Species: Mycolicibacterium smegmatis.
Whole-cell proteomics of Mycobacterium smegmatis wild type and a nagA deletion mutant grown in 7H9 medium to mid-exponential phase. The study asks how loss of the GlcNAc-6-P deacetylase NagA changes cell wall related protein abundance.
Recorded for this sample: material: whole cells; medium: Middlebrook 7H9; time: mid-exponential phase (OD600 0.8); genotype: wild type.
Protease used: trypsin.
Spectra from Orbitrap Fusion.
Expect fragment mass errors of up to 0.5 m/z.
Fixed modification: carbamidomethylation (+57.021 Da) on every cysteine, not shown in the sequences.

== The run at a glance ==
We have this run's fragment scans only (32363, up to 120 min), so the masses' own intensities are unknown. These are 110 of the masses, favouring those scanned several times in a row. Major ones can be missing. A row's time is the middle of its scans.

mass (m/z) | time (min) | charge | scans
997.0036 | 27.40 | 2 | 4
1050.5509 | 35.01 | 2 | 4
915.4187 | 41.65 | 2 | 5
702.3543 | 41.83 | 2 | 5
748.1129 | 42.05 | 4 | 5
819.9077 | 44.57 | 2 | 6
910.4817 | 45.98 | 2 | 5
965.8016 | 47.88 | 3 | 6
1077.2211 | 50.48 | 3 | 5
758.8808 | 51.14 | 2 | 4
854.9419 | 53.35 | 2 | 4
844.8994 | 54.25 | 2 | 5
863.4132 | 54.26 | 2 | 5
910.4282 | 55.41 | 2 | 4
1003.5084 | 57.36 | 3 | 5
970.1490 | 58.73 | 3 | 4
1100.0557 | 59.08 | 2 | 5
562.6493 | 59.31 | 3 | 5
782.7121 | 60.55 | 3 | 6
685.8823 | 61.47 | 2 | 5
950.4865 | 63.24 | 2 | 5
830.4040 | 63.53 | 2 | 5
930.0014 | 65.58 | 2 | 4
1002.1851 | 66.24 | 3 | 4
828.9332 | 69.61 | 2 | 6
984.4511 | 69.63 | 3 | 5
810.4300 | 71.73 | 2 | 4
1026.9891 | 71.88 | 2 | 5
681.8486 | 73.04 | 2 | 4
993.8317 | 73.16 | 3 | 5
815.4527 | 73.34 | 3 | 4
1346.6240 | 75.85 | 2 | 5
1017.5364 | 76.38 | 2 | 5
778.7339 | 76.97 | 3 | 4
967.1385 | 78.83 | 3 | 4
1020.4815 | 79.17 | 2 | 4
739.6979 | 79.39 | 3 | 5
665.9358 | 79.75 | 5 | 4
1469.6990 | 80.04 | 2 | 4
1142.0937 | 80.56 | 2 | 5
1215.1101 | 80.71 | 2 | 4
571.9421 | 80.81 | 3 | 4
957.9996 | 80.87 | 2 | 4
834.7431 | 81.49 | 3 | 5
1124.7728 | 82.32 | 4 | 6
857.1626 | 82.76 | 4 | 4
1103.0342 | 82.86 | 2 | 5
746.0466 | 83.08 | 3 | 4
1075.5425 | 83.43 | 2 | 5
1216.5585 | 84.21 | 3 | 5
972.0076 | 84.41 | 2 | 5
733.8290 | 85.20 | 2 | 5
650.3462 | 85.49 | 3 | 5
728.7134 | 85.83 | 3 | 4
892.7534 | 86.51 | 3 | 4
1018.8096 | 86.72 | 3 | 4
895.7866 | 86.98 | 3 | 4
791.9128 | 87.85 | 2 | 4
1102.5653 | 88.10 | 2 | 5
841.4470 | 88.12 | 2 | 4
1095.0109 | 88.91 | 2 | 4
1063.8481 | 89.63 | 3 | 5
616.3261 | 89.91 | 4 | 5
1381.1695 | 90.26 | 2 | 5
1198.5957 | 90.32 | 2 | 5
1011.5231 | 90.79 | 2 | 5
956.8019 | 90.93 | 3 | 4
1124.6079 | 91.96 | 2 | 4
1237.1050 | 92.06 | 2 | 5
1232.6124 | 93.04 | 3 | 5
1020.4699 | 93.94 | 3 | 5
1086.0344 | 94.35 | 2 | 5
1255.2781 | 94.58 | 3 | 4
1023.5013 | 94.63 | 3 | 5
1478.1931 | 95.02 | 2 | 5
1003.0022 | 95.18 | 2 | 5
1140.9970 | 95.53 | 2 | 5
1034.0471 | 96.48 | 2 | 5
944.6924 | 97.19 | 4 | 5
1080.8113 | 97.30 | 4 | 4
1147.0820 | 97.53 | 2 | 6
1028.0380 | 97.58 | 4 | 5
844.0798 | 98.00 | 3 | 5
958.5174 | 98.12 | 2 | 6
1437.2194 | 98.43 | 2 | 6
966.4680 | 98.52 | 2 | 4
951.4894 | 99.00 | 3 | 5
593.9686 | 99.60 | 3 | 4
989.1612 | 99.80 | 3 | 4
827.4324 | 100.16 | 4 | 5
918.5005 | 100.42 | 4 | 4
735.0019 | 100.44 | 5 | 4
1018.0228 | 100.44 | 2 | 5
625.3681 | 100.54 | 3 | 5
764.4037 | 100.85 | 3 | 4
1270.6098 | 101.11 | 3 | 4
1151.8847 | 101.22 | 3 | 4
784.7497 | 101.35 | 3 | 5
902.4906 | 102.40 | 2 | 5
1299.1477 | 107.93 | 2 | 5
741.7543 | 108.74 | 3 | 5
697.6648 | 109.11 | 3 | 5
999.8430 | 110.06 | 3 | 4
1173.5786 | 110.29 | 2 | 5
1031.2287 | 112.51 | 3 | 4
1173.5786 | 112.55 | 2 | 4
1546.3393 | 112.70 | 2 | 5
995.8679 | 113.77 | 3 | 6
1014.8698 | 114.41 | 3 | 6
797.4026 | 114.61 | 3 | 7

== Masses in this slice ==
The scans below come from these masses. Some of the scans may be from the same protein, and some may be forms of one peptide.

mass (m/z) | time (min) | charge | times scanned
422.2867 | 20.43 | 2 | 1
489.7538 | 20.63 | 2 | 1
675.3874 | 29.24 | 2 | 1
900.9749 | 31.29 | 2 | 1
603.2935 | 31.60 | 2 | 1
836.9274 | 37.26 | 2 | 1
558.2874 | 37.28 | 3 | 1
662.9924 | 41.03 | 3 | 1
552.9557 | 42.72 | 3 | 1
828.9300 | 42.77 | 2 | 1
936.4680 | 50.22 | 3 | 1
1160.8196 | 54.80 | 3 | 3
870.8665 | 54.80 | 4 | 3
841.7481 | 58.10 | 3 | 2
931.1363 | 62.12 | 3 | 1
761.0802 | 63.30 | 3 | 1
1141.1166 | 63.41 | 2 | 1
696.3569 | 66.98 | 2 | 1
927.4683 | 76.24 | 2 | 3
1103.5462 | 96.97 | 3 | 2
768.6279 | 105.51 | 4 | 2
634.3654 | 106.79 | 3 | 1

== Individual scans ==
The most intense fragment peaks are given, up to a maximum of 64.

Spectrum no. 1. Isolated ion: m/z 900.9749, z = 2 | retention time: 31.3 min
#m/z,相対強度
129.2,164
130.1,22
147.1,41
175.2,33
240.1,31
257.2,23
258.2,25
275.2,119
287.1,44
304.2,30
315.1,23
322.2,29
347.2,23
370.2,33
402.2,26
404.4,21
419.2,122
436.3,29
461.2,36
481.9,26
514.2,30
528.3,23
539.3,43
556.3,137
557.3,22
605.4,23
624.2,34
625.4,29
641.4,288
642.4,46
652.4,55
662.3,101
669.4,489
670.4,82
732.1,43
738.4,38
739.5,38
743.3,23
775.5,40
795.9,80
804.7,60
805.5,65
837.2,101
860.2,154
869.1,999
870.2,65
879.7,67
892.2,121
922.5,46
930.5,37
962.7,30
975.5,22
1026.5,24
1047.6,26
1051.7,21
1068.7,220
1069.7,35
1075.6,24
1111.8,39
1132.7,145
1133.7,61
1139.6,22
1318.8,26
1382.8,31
Peak identities:
147.1,y1
275.2,y2
404.4,y3
461.2,y4
605.4,y6
662.3,y7
775.5,y8
922.5,y9
1132.7,y11
1382.8,y13
304.2,b2
419.2,b3
556.3,b4
669.4,b5
1026.5,b8
1139.6,b9
129.2,y1-H2O
257.2,y2-H2O
258.2,y2-NH3
287.1,b2-NH3
402.2,b3-NH3
539.3,b4-NH3
652.4,b5-NH3
528.3,a4
641.4,a5
738.4,a6
892.2,parent-H2O^2
557.3,b4 13C
670.4,b5 13C
1133.7,y11 13C
Peptide call: FRDHIPLM(ox)IGGSGEKK 99%
Source protein: Luciferase-like oxidoreductase (MSMEI_3535, I7FMR4)

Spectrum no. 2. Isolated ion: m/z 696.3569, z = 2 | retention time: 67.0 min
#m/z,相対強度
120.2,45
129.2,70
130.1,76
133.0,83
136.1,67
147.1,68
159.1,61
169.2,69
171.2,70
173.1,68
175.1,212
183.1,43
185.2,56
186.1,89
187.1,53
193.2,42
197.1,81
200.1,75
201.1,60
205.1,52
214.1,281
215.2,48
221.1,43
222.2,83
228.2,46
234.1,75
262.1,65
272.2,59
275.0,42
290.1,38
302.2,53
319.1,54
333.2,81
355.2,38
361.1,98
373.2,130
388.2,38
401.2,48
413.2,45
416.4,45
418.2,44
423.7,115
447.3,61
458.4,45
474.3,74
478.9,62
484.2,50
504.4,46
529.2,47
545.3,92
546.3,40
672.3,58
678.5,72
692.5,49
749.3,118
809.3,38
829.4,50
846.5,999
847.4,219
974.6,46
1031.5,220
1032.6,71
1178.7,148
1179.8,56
Peak identities:
175.1,y1
290.1,y2
474.3,y4
545.3,y5
692.5,y6
749.3,y7
846.5,y8
423.7,y8^2
974.6,y9
1178.7,y11
214.1,b2
418.2,b4
546.3,b5
197.1,b2-NH3
401.2,b4-NH3
529.2,b5-NH3
186.1,a2
333.2,a3
672.3,a7
361.1,y3 or b3
1031.5,y10 or b10
120.2,imm(F)
1179.8,y11 13C
Peptide call: VNFGQPGFAIADR 99%
Source protein: DNA polymerase III subunit alpha (dnaE1, I7FDH2)

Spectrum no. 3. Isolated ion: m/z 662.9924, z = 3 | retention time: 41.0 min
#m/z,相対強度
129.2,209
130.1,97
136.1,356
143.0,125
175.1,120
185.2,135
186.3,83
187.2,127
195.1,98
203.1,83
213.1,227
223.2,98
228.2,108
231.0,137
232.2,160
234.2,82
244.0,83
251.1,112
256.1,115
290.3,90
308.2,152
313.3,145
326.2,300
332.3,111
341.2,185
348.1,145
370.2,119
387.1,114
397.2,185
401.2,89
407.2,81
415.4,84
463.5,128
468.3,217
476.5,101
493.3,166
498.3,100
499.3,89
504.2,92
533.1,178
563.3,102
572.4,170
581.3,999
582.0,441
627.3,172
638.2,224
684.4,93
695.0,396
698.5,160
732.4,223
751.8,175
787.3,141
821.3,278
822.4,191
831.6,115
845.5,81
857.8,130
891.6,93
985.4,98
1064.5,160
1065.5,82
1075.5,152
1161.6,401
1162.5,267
Peak identities:
175.1,y1
232.2,y2
498.3,y4
627.3,y5
684.4,y6
821.3,y7
504.2,y9^2
1064.5,y10
1161.6,y11
581.3,y11^2
638.2,y12^2
695.0,y14^2
415.4,b4
213.1,b2-H2O
326.2,b3-H2O
468.3,b5-H2O
203.1,a2
1065.5,y10 13C
1162.5,y11 13C
Peptide call: ETIAALGGLPGADHGEHEGR 99%
Source protein: FHA domain containing protein (MSMEI_1595, I7FGU0)

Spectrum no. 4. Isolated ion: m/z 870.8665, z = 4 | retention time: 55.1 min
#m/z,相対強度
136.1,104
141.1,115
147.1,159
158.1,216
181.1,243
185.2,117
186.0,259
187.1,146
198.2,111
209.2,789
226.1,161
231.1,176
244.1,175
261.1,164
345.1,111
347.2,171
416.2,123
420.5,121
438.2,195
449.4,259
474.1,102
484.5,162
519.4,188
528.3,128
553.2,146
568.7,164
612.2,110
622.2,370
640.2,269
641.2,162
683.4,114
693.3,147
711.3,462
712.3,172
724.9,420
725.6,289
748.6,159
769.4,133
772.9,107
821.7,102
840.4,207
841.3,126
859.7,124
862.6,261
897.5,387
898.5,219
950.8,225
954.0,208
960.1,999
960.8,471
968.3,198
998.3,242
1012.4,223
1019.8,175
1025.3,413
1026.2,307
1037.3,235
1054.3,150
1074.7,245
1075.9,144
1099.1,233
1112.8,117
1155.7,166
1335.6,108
Peak identities:
147.1,y2
261.1,y3
209.2,b2
438.2,b5
553.2,b6
640.2,b7
711.3,b8
840.4,b9
897.5,b10
449.4,b10^2
968.3,b11
528.3,b12^2
821.7,b24^3
859.7,b26^3
960.1,b29^3
244.1,y3-NH3
622.2,b7-H2O
693.3,b8-H2O
1037.3,b12-H2O
181.1,a2
612.2,a7
683.4,a8
712.3,b8 13C
841.3,b9 13C
898.5,b10 13C
Peptide call: HAGGDDSAEGASVIDFAQHDSQHEGGDGELTENAG 90%
Source protein: FHA domain containing protein (MSMEI_1595, I7FGU0)

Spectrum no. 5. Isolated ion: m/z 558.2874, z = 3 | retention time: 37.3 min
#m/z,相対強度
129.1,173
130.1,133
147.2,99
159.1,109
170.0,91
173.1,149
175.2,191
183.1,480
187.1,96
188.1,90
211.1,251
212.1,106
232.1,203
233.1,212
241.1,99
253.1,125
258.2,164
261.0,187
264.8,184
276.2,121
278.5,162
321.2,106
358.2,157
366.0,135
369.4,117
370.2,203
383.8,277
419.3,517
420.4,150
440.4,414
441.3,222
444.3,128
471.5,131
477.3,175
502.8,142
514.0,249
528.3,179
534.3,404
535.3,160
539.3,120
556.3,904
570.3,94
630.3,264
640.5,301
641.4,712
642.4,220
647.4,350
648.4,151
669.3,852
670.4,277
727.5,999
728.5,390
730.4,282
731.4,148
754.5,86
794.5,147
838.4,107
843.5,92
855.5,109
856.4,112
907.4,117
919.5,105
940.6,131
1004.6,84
Relative to scan 1, the neutral mass is about 128.09 Da lighter. Shared peaks include that scan's b4, b5 and y1. Shifted by that mass: scan 1's y3 to 276.2 (y2 here), y6 to 477.3 (y5 here), y7 to 534.3 (y6 here), y8 to 647.4 (y7 here), y9 to 794.5 (y8 here).
Peak identities:
147.2,y1
276.2,y2
477.3,y5
534.3,y6
647.4,y7
794.5,y8
907.4,y9
1004.6,y10
502.8,y10^2
556.3,b4
669.3,b5
383.8,b6^2
440.4,b7^2
514.0,b8^2
570.3,b9^2
129.1,y1-H2O
258.2,y2-H2O
630.3,y7-NH3
539.3,b4-NH3
528.3,a4
419.3,b3 or y12^3
535.3,y6 13C
648.4,y7 13C
670.4,b5 13C
Peptide call: FRDHIPLM(ox)IGGSGEK 99%
Source protein: Luciferase-like oxidoreductase (MSMEI_3535, I7FMR4)

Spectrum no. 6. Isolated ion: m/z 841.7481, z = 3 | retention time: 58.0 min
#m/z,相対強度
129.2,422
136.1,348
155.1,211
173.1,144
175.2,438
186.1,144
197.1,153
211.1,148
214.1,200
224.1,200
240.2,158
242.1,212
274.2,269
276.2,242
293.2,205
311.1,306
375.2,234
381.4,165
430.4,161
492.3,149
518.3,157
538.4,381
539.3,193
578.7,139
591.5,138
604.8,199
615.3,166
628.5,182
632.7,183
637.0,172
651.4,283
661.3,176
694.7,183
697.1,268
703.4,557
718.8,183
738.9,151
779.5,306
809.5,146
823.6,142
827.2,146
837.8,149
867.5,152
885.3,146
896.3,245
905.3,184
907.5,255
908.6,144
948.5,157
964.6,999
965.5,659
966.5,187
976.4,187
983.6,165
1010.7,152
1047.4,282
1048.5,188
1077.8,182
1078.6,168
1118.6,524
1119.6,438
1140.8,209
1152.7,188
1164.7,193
Peak identities:
175.2,y1
276.2,y2
375.2,y3
538.4,y4
651.4,y5
779.5,y6
907.5,y7
964.6,y8
1077.8,y9
1164.7,y10
703.4,y13^2
738.9,y14^2
976.4,b9
1047.4,b10
1118.6,b11
637.0,b13^2
948.5,a9
136.1,imm(Y)
908.6,y7 13C
965.5,y8 13C
1048.5,b10 13C
1119.6,b11 13C
Peptide call: YDSLM(ox)AHAAAAPGSSLGQQIYVTR 99%
Source protein: FHA domain containing protein (MSMEI_1595, I7FGU0)

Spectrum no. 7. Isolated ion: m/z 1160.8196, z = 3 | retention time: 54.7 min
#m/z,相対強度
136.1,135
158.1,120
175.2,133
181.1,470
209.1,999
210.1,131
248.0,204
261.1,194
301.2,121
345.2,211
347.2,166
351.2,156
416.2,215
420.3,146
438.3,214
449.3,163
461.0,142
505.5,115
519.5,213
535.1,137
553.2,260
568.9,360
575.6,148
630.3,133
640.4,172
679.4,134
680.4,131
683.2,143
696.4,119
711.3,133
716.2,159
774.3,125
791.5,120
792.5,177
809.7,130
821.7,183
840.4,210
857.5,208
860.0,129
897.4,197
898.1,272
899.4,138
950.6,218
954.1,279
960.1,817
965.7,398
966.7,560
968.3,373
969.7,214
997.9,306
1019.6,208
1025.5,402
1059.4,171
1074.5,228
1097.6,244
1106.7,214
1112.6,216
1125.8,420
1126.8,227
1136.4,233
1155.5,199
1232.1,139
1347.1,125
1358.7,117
The same neutral mass as scan 4, at another charge and at about the same time. Shared peaks include that scan's b8, b9, b10, b10^2, b11, b24^3, b29^3 and y3.
Peak identities:
261.1,y3
1019.6,y11
809.7,y23^3
209.1,b2
438.3,b5
553.2,b6
640.4,b7
711.3,b8
840.4,b9
897.4,b10
449.3,b10^2
968.3,b11
821.7,b24^3
960.1,b29^3
997.9,b30^3
535.1,b6-H2O
1136.4,b13-H2O
181.1,a2
Peptide call: HAGGDDSAEGASVIDFAQHDSQHEGGDGELTENAG 90%
Source protein: FHA domain containing protein (MSMEI_1595, I7FGU0)

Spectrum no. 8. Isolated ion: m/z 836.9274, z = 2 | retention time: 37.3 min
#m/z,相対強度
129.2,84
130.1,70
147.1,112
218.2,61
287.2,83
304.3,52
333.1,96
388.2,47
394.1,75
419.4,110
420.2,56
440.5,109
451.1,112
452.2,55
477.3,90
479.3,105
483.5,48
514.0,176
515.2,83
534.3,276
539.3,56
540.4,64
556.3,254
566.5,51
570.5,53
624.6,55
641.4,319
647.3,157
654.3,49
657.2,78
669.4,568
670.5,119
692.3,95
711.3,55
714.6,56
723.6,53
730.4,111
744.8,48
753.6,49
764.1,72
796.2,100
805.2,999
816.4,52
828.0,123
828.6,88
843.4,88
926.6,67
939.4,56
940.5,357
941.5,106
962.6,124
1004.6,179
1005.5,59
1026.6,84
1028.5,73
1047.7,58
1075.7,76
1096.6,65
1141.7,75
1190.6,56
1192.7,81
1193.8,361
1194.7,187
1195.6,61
The same neutral mass as scan 5, in a different charge state and at about the same time. The peaks in common include that scan's b5, b7^2, b8^2, y1, y5, y6, y7 and y10.
Peak identities:
147.1,y1
333.1,y3
477.3,y5
534.3,y6
647.3,y7
1004.6,y10
304.3,b2
419.4,b3
556.3,b4
669.4,b5
440.5,b7^2
1026.6,b8
514.0,b8^2
129.2,y1-H2O
287.2,b2-NH3
539.3,b4-NH3
641.4,a5
828.0,parent-H2O^2
670.5,b5 13C
1005.5,y10 13C
Peptide call: FRDHIPLM(ox)IGGSGEK 99%
Source protein: Luciferase-like oxidoreductase (MSMEI_3535, I7FMR4)

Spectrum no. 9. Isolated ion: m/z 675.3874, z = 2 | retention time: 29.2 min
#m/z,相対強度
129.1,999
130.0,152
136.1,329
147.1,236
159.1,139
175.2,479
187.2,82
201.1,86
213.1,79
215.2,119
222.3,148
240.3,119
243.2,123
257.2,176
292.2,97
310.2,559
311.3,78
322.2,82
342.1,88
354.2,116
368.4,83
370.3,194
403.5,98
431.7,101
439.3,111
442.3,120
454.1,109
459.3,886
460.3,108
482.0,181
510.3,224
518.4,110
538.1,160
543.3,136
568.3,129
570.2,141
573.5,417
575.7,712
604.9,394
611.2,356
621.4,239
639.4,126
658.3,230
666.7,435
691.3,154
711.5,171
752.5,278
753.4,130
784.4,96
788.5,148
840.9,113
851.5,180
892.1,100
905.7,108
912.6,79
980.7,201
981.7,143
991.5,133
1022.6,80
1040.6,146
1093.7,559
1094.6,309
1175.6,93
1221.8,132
Peak identities:
147.1,y1
310.2,y2
439.3,y3
510.3,y4
639.4,y5
752.5,y6
851.5,y7
980.7,y8
1093.7,y9
1221.8,y10
611.2,y10^2
257.2,b2
370.3,b3
711.5,b6
1040.6,b9
129.1,y1-H2O
292.2,y2-H2O
621.4,y5-H2O
240.3,b2-NH3
1022.6,b9-H2O
666.7,parent-H2O^2
136.1,imm(Y)
753.4,y6 13C
981.7,y8 13C
1094.6,y9 13C
Peptide call: KKLEVLEAEYK 99%
Source protein: DNA polymerase III subunit alpha (dnaE1, I7FDH2)

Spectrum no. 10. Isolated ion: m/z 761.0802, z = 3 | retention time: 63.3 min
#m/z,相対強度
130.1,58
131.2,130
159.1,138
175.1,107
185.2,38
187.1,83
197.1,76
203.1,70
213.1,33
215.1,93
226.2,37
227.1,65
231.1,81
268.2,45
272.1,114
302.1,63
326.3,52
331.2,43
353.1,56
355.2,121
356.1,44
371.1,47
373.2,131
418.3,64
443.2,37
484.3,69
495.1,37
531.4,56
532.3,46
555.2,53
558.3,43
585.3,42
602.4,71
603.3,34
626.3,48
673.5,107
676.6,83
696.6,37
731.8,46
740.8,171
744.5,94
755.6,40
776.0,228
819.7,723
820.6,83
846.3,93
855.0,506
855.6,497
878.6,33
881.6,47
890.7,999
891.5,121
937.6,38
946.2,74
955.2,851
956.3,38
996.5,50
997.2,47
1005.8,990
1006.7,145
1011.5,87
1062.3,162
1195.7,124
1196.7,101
Peak identities:
175.1,y1
331.2,y3
418.3,y4
531.4,y5
602.4,y6
673.5,y7
744.5,y8
1011.5,y11
1195.7,y13
676.6,y14^2
740.8,y15^2
776.0,y16^2
819.7,y17^2
855.0,y18^2
890.7,y19^2
955.2,y20^2
1005.8,y21^2
1062.3,y22^2
159.1,b2
272.1,b3
373.2,b4
187.1,b4^2
585.3,y6-NH3
881.6,y19-H2O^2
355.2,b4-H2O
484.3,b5-H2O
555.2,b6-H2O
626.3,b7-H2O
131.2,a2
603.3,y6 13C
1196.7,y13 13C
Peptide call: SALTEAASAQRPSPAVAAALSGVR 99%
Source protein: FHA domain containing protein (MSMEI_1595, I7FGU0)

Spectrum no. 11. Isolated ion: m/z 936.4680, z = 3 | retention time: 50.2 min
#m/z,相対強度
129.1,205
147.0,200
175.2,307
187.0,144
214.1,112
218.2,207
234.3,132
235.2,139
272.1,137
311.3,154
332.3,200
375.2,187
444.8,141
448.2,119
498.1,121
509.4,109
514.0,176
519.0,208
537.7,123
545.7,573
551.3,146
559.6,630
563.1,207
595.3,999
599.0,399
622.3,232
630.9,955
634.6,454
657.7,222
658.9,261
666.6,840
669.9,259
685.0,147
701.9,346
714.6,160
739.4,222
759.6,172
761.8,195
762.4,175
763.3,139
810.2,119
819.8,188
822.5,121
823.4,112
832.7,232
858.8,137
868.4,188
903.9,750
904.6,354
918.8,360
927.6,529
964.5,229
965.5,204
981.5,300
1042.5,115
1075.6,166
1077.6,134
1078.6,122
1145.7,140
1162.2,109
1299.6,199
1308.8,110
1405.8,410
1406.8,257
Compared with scan 6, this peptide measures about 284.16 Da heavier. Shared peaks include that scan's y1, y3, y8 and y9.
Peak identities:
175.2,y1
375.2,y3
964.5,y8
1077.6,y9
1308.8,y12
1405.8,y13
810.2,y16^2
448.2,b3
563.1,b4
981.5,b8
595.3,b10^2
630.9,b11^2
666.6,b12^2
701.9,b13^2
822.5,b16^2
634.6,b19^3
762.4,y6-NH3
1406.8,y13 13C
Peptide call: QRYDSLM(ox)AHAAAAPGSSLGQQIYVTR 99%
Source protein: FHA domain containing protein (MSMEI_1595, I7FGU0)

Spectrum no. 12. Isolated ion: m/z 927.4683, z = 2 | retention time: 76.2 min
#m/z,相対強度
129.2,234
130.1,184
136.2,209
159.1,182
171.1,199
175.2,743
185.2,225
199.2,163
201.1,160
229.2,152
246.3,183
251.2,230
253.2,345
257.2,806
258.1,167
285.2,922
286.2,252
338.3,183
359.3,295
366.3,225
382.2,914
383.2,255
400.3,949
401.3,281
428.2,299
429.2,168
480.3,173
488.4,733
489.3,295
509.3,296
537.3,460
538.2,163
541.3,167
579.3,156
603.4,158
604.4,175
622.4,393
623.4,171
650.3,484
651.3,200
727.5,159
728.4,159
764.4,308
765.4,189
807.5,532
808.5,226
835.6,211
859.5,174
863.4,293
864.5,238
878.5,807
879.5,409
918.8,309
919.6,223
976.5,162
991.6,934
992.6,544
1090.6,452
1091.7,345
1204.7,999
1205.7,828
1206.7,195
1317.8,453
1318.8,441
Peak identities:
175.2,y1
246.3,y2
359.3,y3
488.4,y4
603.4,y5
807.5,y7
878.5,y8
991.6,y9
1090.6,y10
1204.7,y11
1317.8,y12
285.2,b2
400.3,b3
537.3,b4
650.3,b5
764.4,b6
863.4,b7
976.5,b8
229.2,y2-NH3
382.2,b3-H2O
257.2,a2
509.3,a4
622.4,a5
835.6,a7
918.8,parent-H2O^2
383.2,b3-H2O 13C
401.3,b3 13C
489.3,y4 13C
538.2,b4 13C
651.3,b5 13C
765.4,b6 13C
808.5,y7 13C
879.5,y8 13C
992.6,y9 13C
1091.7,y10 13C
1205.7,y11 13C
1318.8,y12 13C
Peptide call: HFDHLNVIAGFDELAR 99%
Source protein: Luciferase-like oxidoreductase (MSMEI_3535, I7FMR4)

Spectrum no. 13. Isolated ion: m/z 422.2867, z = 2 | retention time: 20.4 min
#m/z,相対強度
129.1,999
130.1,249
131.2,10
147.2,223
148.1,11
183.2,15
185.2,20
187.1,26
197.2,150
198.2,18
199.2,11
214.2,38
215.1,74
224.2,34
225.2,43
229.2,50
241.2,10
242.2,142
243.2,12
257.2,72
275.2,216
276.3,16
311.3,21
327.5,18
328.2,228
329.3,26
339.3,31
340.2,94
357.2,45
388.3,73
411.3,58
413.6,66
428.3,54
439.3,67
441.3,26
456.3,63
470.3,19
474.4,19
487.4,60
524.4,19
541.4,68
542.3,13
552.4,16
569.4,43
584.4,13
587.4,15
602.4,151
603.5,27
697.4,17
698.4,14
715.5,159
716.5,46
Peak identities:
147.2,y1
275.2,y2
388.3,y3
487.4,y4
602.4,y5
715.5,y6
242.2,b2
357.2,b3
456.3,b4
569.4,b5
129.1,y1-H2O
257.2,y2-H2O
224.2,b2-H2O
225.2,b2-NH3
339.3,b3-H2O
340.2,b3-NH3
439.3,b4-NH3
214.2,a2
428.3,a4
541.4,a5
603.5,y5 13C
716.5,y6 13C
Peptide call: KLDVIKK 99%
Source protein: Luciferase-like oxidoreductase (MSMEI_3535, I7FMR4)

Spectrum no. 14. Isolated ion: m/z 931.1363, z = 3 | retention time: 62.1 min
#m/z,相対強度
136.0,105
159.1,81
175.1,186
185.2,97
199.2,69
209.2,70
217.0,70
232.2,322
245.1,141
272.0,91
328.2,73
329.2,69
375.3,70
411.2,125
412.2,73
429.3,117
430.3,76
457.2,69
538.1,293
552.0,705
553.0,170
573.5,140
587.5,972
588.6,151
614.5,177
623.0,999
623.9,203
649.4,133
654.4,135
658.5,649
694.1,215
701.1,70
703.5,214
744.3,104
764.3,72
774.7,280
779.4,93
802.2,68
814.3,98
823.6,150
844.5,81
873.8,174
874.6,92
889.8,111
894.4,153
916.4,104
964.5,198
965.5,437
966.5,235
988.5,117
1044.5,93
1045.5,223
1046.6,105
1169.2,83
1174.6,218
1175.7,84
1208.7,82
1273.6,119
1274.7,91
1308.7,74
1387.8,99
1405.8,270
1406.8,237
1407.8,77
Compared with scan 11, this peptide measures about 16.00 Da lighter. Shared peaks include scan 11's y1, y3, y8, y12 and y13. Shifted by that mass, divided by the ion's charge: that scan's b8 to 965.5, b10^2 to 587.5, b11^2 to 623.0, b12^2 to 658.5, b13^2 to 694.1.
Peak identities:
175.1,y1
375.3,y3
779.4,y6
964.5,y8
1308.7,y12
1405.8,y13
703.5,y13^2
774.7,y15^2
894.4,b7
965.5,b8
552.0,b9^2
587.5,b10^2
623.0,b11^2
658.5,b12^2
694.1,b13^2
814.3,b16^2
1387.8,y13-H2O
136.0,imm(Y)
966.5,b8 13C
1406.8,y13 13C
Peptide call: QRYDSLMAHAAAAPGSSLGQQIYVTR 99%
Source protein: FHA domain containing protein (MSMEI_1595, I7FGU0)

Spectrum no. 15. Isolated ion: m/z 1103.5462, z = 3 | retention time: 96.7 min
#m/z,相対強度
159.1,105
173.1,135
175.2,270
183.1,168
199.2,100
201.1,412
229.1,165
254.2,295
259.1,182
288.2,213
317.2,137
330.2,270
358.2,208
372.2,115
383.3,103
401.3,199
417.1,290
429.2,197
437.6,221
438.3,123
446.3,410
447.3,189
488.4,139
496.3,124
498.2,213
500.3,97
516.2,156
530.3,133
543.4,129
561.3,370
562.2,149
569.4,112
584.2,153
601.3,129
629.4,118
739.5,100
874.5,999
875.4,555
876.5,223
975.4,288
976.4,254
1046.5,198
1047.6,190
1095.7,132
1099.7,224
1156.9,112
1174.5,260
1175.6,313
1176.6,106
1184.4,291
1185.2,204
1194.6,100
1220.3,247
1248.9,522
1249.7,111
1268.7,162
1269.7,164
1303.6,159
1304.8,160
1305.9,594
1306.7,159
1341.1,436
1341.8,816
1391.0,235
Peak identities:
175.2,y1
317.2,y3
159.1,y3^2
446.3,y4
561.3,y5
874.5,y8
975.4,y9
488.4,y9^2
1046.5,y10
1174.5,y12
1303.6,y13
1184.4,y23^2
1341.1,y27^2
201.1,b2
401.3,b4
530.3,b5
629.4,b6
1268.7,b13
429.2,y4-NH3
183.1,b2-H2O
254.2,b3-H2O
173.1,a2
601.3,a6
562.2,y5 13C
875.4,y8 13C
Peptide call: LSAEEVANGAGLRPGLLDELEAGATPTDDEAAR 99%
Source protein: FHA domain containing protein (MSMEI_1595, I7FGU0)

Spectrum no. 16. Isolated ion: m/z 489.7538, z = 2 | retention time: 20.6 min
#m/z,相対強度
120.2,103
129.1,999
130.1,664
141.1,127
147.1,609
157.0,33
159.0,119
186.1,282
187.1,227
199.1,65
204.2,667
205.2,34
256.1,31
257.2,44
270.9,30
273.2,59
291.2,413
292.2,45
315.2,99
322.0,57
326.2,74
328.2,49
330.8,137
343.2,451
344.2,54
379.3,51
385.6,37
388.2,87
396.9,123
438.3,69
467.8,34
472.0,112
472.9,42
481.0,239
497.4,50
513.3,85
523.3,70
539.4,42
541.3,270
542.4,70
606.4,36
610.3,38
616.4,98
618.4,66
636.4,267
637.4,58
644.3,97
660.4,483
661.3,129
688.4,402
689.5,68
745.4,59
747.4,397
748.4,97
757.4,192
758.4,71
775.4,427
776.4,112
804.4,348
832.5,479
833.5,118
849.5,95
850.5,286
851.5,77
Peak identities:
147.1,y1
204.2,y2
291.2,y3
438.3,y4
539.4,y5
636.4,y6
396.9,y7^2
343.2,b3
541.3,b5
688.4,b6
775.4,b7
832.5,b8
129.1,y1-H2O
186.1,y2-H2O
273.2,y3-H2O
618.4,y6-H2O
326.2,b3-NH3
523.3,b5-H2O
757.4,b7-H2O
159.0,a2
315.2,a3
513.3,a5
481.0,parent-H2O^2
120.2,imm(F)
542.4,b5 13C
637.4,y6 13C
689.5,b6 13C
776.4,b7 13C
833.5,b8 13C
Peptide call: GERPTFSGK 99%
Source protein: Luciferase-like oxidoreductase (MSMEI_3535, I7FMR4)

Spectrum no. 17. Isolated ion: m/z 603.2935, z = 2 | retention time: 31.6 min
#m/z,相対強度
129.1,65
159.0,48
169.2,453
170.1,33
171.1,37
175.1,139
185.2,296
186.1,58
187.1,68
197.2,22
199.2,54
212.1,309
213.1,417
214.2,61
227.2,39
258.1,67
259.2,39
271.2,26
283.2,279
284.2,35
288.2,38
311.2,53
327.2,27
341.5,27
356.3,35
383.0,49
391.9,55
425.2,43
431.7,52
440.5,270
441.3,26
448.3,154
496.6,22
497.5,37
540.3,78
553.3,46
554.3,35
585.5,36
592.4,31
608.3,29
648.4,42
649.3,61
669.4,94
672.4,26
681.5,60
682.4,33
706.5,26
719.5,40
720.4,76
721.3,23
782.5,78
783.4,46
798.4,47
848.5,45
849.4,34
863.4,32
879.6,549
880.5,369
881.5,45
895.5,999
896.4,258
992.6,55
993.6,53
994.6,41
Peak identities:
175.1,y1
540.3,y4
669.4,y5
798.4,y6
895.5,y7
448.3,y7^2
212.1,b3
311.2,b4
283.2,a4
896.4,y7 13C
Peptide call: GGPVPEEYTTR 99%
Source protein: DNA polymerase III subunit alpha (dnaE1, I7FDH2)

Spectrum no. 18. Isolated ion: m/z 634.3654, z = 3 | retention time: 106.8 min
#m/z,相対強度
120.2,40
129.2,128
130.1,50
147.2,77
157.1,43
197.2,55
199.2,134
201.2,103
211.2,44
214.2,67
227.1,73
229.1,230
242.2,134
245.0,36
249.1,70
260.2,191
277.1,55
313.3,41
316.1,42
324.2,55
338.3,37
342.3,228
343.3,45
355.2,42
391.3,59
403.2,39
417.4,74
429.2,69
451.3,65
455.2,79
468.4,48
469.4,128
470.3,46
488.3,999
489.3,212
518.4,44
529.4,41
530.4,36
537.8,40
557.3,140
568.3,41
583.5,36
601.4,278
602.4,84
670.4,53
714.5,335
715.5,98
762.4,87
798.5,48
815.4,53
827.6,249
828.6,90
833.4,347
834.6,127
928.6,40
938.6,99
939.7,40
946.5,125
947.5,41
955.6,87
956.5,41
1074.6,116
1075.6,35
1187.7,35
Peak identities:
147.2,y1
260.2,y2
391.3,y3
488.3,y4
601.4,y5
714.5,y6
827.6,y7
955.6,y8
277.1,b2
518.4,b4
762.4,b6
833.4,b7
946.5,b8
1074.6,b9
537.8,b9^2
1187.7,b10
129.2,y1-H2O
242.2,y2-H2O
938.6,y8-NH3
815.4,b7-H2O
928.6,b8-H2O
249.1,a2
489.3,y4 13C
602.4,y5 13C
715.5,y6 13C
828.6,y7 13C
834.6,b7 13C
939.7,y8-NH3 13C
947.5,b8 13C
956.5,y8 13C
1075.6,b9 13C
Peptide call: FEKLDEALQIILPMLK 99%
Source protein: Luciferase-like oxidoreductase (MSMEI_3535, I7FMR4)

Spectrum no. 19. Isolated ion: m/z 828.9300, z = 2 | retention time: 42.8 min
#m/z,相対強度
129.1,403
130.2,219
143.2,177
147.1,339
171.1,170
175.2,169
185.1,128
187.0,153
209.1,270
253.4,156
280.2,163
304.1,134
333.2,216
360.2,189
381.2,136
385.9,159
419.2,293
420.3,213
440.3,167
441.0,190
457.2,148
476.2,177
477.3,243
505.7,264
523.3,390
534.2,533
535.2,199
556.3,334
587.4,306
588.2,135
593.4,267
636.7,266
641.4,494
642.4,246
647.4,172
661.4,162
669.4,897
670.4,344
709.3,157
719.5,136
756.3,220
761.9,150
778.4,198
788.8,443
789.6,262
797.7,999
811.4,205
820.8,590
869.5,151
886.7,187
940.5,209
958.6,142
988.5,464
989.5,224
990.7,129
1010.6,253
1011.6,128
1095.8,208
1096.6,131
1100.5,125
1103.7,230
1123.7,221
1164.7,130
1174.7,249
Against scan 8, this peptide measures about 15.99 Da lighter. Shared peaks include scan 8's b3, b4, b5, y1, y3, y5, y6 and y7. Moved by the same mass: scan 8's b8 to 1010.6, y10 to 988.5.
Peak identities:
147.1,y1
333.2,y3
420.3,y4
477.3,y5
534.2,y6
647.4,y7
778.4,y8
988.5,y10
304.1,b2
419.2,b3
556.3,b4
669.4,b5
1010.6,b8
1123.7,b9
129.1,y1-H2O
641.4,a5
820.8,parent-NH3^2
535.2,y6 13C
670.4,b5 13C
989.5,y10 13C
1011.6,b8 13C
Peptide call: FRDHIPLMIGGSGEK 99%
Source protein: Luciferase-like oxidoreductase (MSMEI_3535, I7FMR4)

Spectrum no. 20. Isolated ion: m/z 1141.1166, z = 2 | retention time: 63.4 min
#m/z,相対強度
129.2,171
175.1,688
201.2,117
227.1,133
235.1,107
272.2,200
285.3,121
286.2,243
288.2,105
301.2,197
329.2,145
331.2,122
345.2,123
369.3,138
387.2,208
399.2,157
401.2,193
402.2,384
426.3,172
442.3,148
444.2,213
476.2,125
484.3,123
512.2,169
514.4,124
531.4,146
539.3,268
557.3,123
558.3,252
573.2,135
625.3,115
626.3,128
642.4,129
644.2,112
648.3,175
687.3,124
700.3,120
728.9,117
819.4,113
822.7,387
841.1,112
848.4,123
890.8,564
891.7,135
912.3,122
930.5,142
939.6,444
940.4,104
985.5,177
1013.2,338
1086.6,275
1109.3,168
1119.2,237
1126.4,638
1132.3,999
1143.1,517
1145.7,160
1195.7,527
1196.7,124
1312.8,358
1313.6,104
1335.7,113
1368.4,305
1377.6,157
The same neutral mass as scan 10, in a different charge state and at about the same time. Recurring here: scan 10's b3, y1, y3, y5, y13, y17^2 and y19^2.
Peak identities:
175.1,y1
331.2,y3
531.4,y5
1195.7,y13
819.4,y17^2
890.8,y19^2
272.2,b3
573.2,b6
644.2,b7
930.5,b10
1086.6,b11
401.2,y4-NH3
514.4,y5-NH3
484.3,b5-H2O
626.3,b7-H2O
345.2,a4
1132.3,parent-H2O^2
1196.7,y13 13C
Peptide call: SALTEAASAQRPSPAVAAALSGVR 90%
Source protein: FHA domain containing protein (MSMEI_1595, I7FGU0)

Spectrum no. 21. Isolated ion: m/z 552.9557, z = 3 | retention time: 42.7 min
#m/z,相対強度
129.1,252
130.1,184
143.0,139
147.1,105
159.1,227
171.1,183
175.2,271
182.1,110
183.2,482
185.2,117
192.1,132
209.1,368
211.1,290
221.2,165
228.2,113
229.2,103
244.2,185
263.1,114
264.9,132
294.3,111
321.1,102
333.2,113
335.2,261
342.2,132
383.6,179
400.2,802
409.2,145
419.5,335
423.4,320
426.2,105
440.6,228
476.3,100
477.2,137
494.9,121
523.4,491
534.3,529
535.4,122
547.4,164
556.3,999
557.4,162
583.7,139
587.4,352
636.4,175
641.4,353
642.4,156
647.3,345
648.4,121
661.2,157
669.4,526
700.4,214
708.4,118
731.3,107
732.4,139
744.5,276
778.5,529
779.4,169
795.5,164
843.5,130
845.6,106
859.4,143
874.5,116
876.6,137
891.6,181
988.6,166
Same neutral mass as scan 19, in a different charge state and at about the same time. The peaks in common include that scan's b5, y1, y3, y5, y6, y7, y8 and y10.
Peak identities:
147.1,y1
333.2,y3
477.2,y5
534.3,y6
647.3,y7
778.5,y8
891.6,y9
988.6,y10
494.9,y10^2
419.5,b3
556.3,b4
669.4,b5
335.2,b5^2
440.6,b7^2
129.1,y1-H2O
535.4,y6 13C
557.4,b4 13C
648.4,y7 13C
779.4,y8 13C
Peptide call: FRDHIPLMIGGSGEK 99%
Source protein: Luciferase-like oxidoreductase (MSMEI_3535, I7FMR4)

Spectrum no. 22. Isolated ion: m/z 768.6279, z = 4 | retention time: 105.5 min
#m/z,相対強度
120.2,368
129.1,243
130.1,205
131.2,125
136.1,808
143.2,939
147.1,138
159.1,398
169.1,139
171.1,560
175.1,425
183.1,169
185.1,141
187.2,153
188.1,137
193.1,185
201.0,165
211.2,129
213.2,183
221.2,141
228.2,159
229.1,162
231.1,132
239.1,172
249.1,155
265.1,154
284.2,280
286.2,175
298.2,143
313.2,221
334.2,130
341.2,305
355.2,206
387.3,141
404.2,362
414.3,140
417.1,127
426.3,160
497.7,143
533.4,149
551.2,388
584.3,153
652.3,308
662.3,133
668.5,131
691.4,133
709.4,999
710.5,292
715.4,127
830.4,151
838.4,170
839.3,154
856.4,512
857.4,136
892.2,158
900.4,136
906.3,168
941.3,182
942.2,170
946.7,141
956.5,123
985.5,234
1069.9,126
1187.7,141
Peak identities:
175.1,y1
404.2,y3
551.2,y4
652.3,y5
709.4,y6
355.2,y6^2
856.4,y7
985.5,y8
171.1,b2
284.2,b3
341.2,b4
143.2,a2
426.3,a5
120.2,imm(F)
136.1,imm(Y)
159.1,imm(W)
710.5,y6 13C
857.4,y7 13C
Peptide call: AVLGLGTGWFELEHDQLGYEFGTFTQR 90%
Source protein: Luciferase-like oxidoreductase (MSMEI_3535, I7FMR4)

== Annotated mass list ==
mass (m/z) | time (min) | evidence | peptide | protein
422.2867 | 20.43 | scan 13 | KLDVIKK | Luciferase-like oxidoreductase (I7FMR4)
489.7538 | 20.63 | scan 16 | GERPTFSGK | Luciferase-like oxidoreductase (I7FMR4)
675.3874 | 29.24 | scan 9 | KKLEVLEAEYK | dnaE1
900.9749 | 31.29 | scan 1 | FRDHIPLM(ox)IGGSGEKK | Luciferase-like oxidoreductase (I7FMR4)
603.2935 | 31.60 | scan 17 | GGPVPEEYTTR | dnaE1
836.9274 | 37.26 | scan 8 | FRDHIPLM(ox)IGGSGEK | Luciferase-like oxidoreductase (I7FMR4)
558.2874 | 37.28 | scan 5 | FRDHIPLM(ox)IGGSGEK | Luciferase-like oxidoreductase (I7FMR4)
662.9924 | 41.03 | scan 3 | ETIAALGGLPGADHGEHEGR | FHA domain containing protein (I7FGU0)
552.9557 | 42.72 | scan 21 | FRDHIPLMIGGSGEK | Luciferase-like oxidoreductase (I7FMR4)
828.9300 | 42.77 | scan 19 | FRDHIPLMIGGSGEK | Luciferase-like oxidoreductase (I7FMR4)
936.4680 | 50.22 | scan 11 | QRYDSLM(ox)AHAAAAPGSSLGQQIYVTR | FHA domain containing protein (I7FGU0)
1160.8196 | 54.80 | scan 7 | HAGGDDSAEGASVIDFAQHDSQHEGGDGELTENAG | FHA domain containing protein (I7FGU0)
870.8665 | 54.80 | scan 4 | HAGGDDSAEGASVIDFAQHDSQHEGGDGELTENAG | FHA domain containing protein (I7FGU0)
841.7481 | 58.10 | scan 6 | YDSLM(ox)AHAAAAPGSSLGQQIYVTR | FHA domain containing protein (I7FGU0)
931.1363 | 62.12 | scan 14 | QRYDSLMAHAAAAPGSSLGQQIYVTR | FHA domain containing protein (I7FGU0)
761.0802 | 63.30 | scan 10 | SALTEAASAQRPSPAVAAALSGVR | FHA domain containing protein (I7FGU0)
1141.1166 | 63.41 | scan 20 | SALTEAASAQRPSPAVAAALSGVR | FHA domain containing protein (I7FGU0)
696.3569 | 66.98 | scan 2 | VNFGQPGFAIADR | dnaE1
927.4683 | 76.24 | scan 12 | HFDHLNVIAGFDELAR | Luciferase-like oxidoreductase (I7FMR4)
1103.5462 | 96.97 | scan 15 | LSAEEVANGAGLRPGLLDELEAGATPTDDEAAR | FHA domain containing protein (I7FGU0)
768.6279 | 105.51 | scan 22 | AVLGLGTGWFELEHDQLGYEFGTFTQR | Luciferase-like oxidoreductase (I7FMR4)
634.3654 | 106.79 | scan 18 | FEKLDEALQIILPMLK | Luciferase-like oxidoreductase (I7FMR4)

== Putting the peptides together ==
- Scans 1, 5, 8, 12, 13, 16, 18, 19, 21 and 22: 7 peptides of Luciferase-like oxidoreductase (MSMEI_3535, I7FMR4). These scans cover residues 108-159, 172-187 and 195-217 of its 309 residues.
- Scans 2, 9 and 17: 3 peptides of DNA polymerase III subunit alpha (dnaE1, I7FDH2). These scans cover residues 337-347, 471-483 and 745-755 of its 1184 residues.
- Scans 3, 4, 6, 7, 10, 11, 14, 15 and 20: 6 peptides of FHA domain containing protein (MSMEI_1595, I7FGU0). These scans cover residues 56-105, 110-142 and 145-199 of its 199 residues.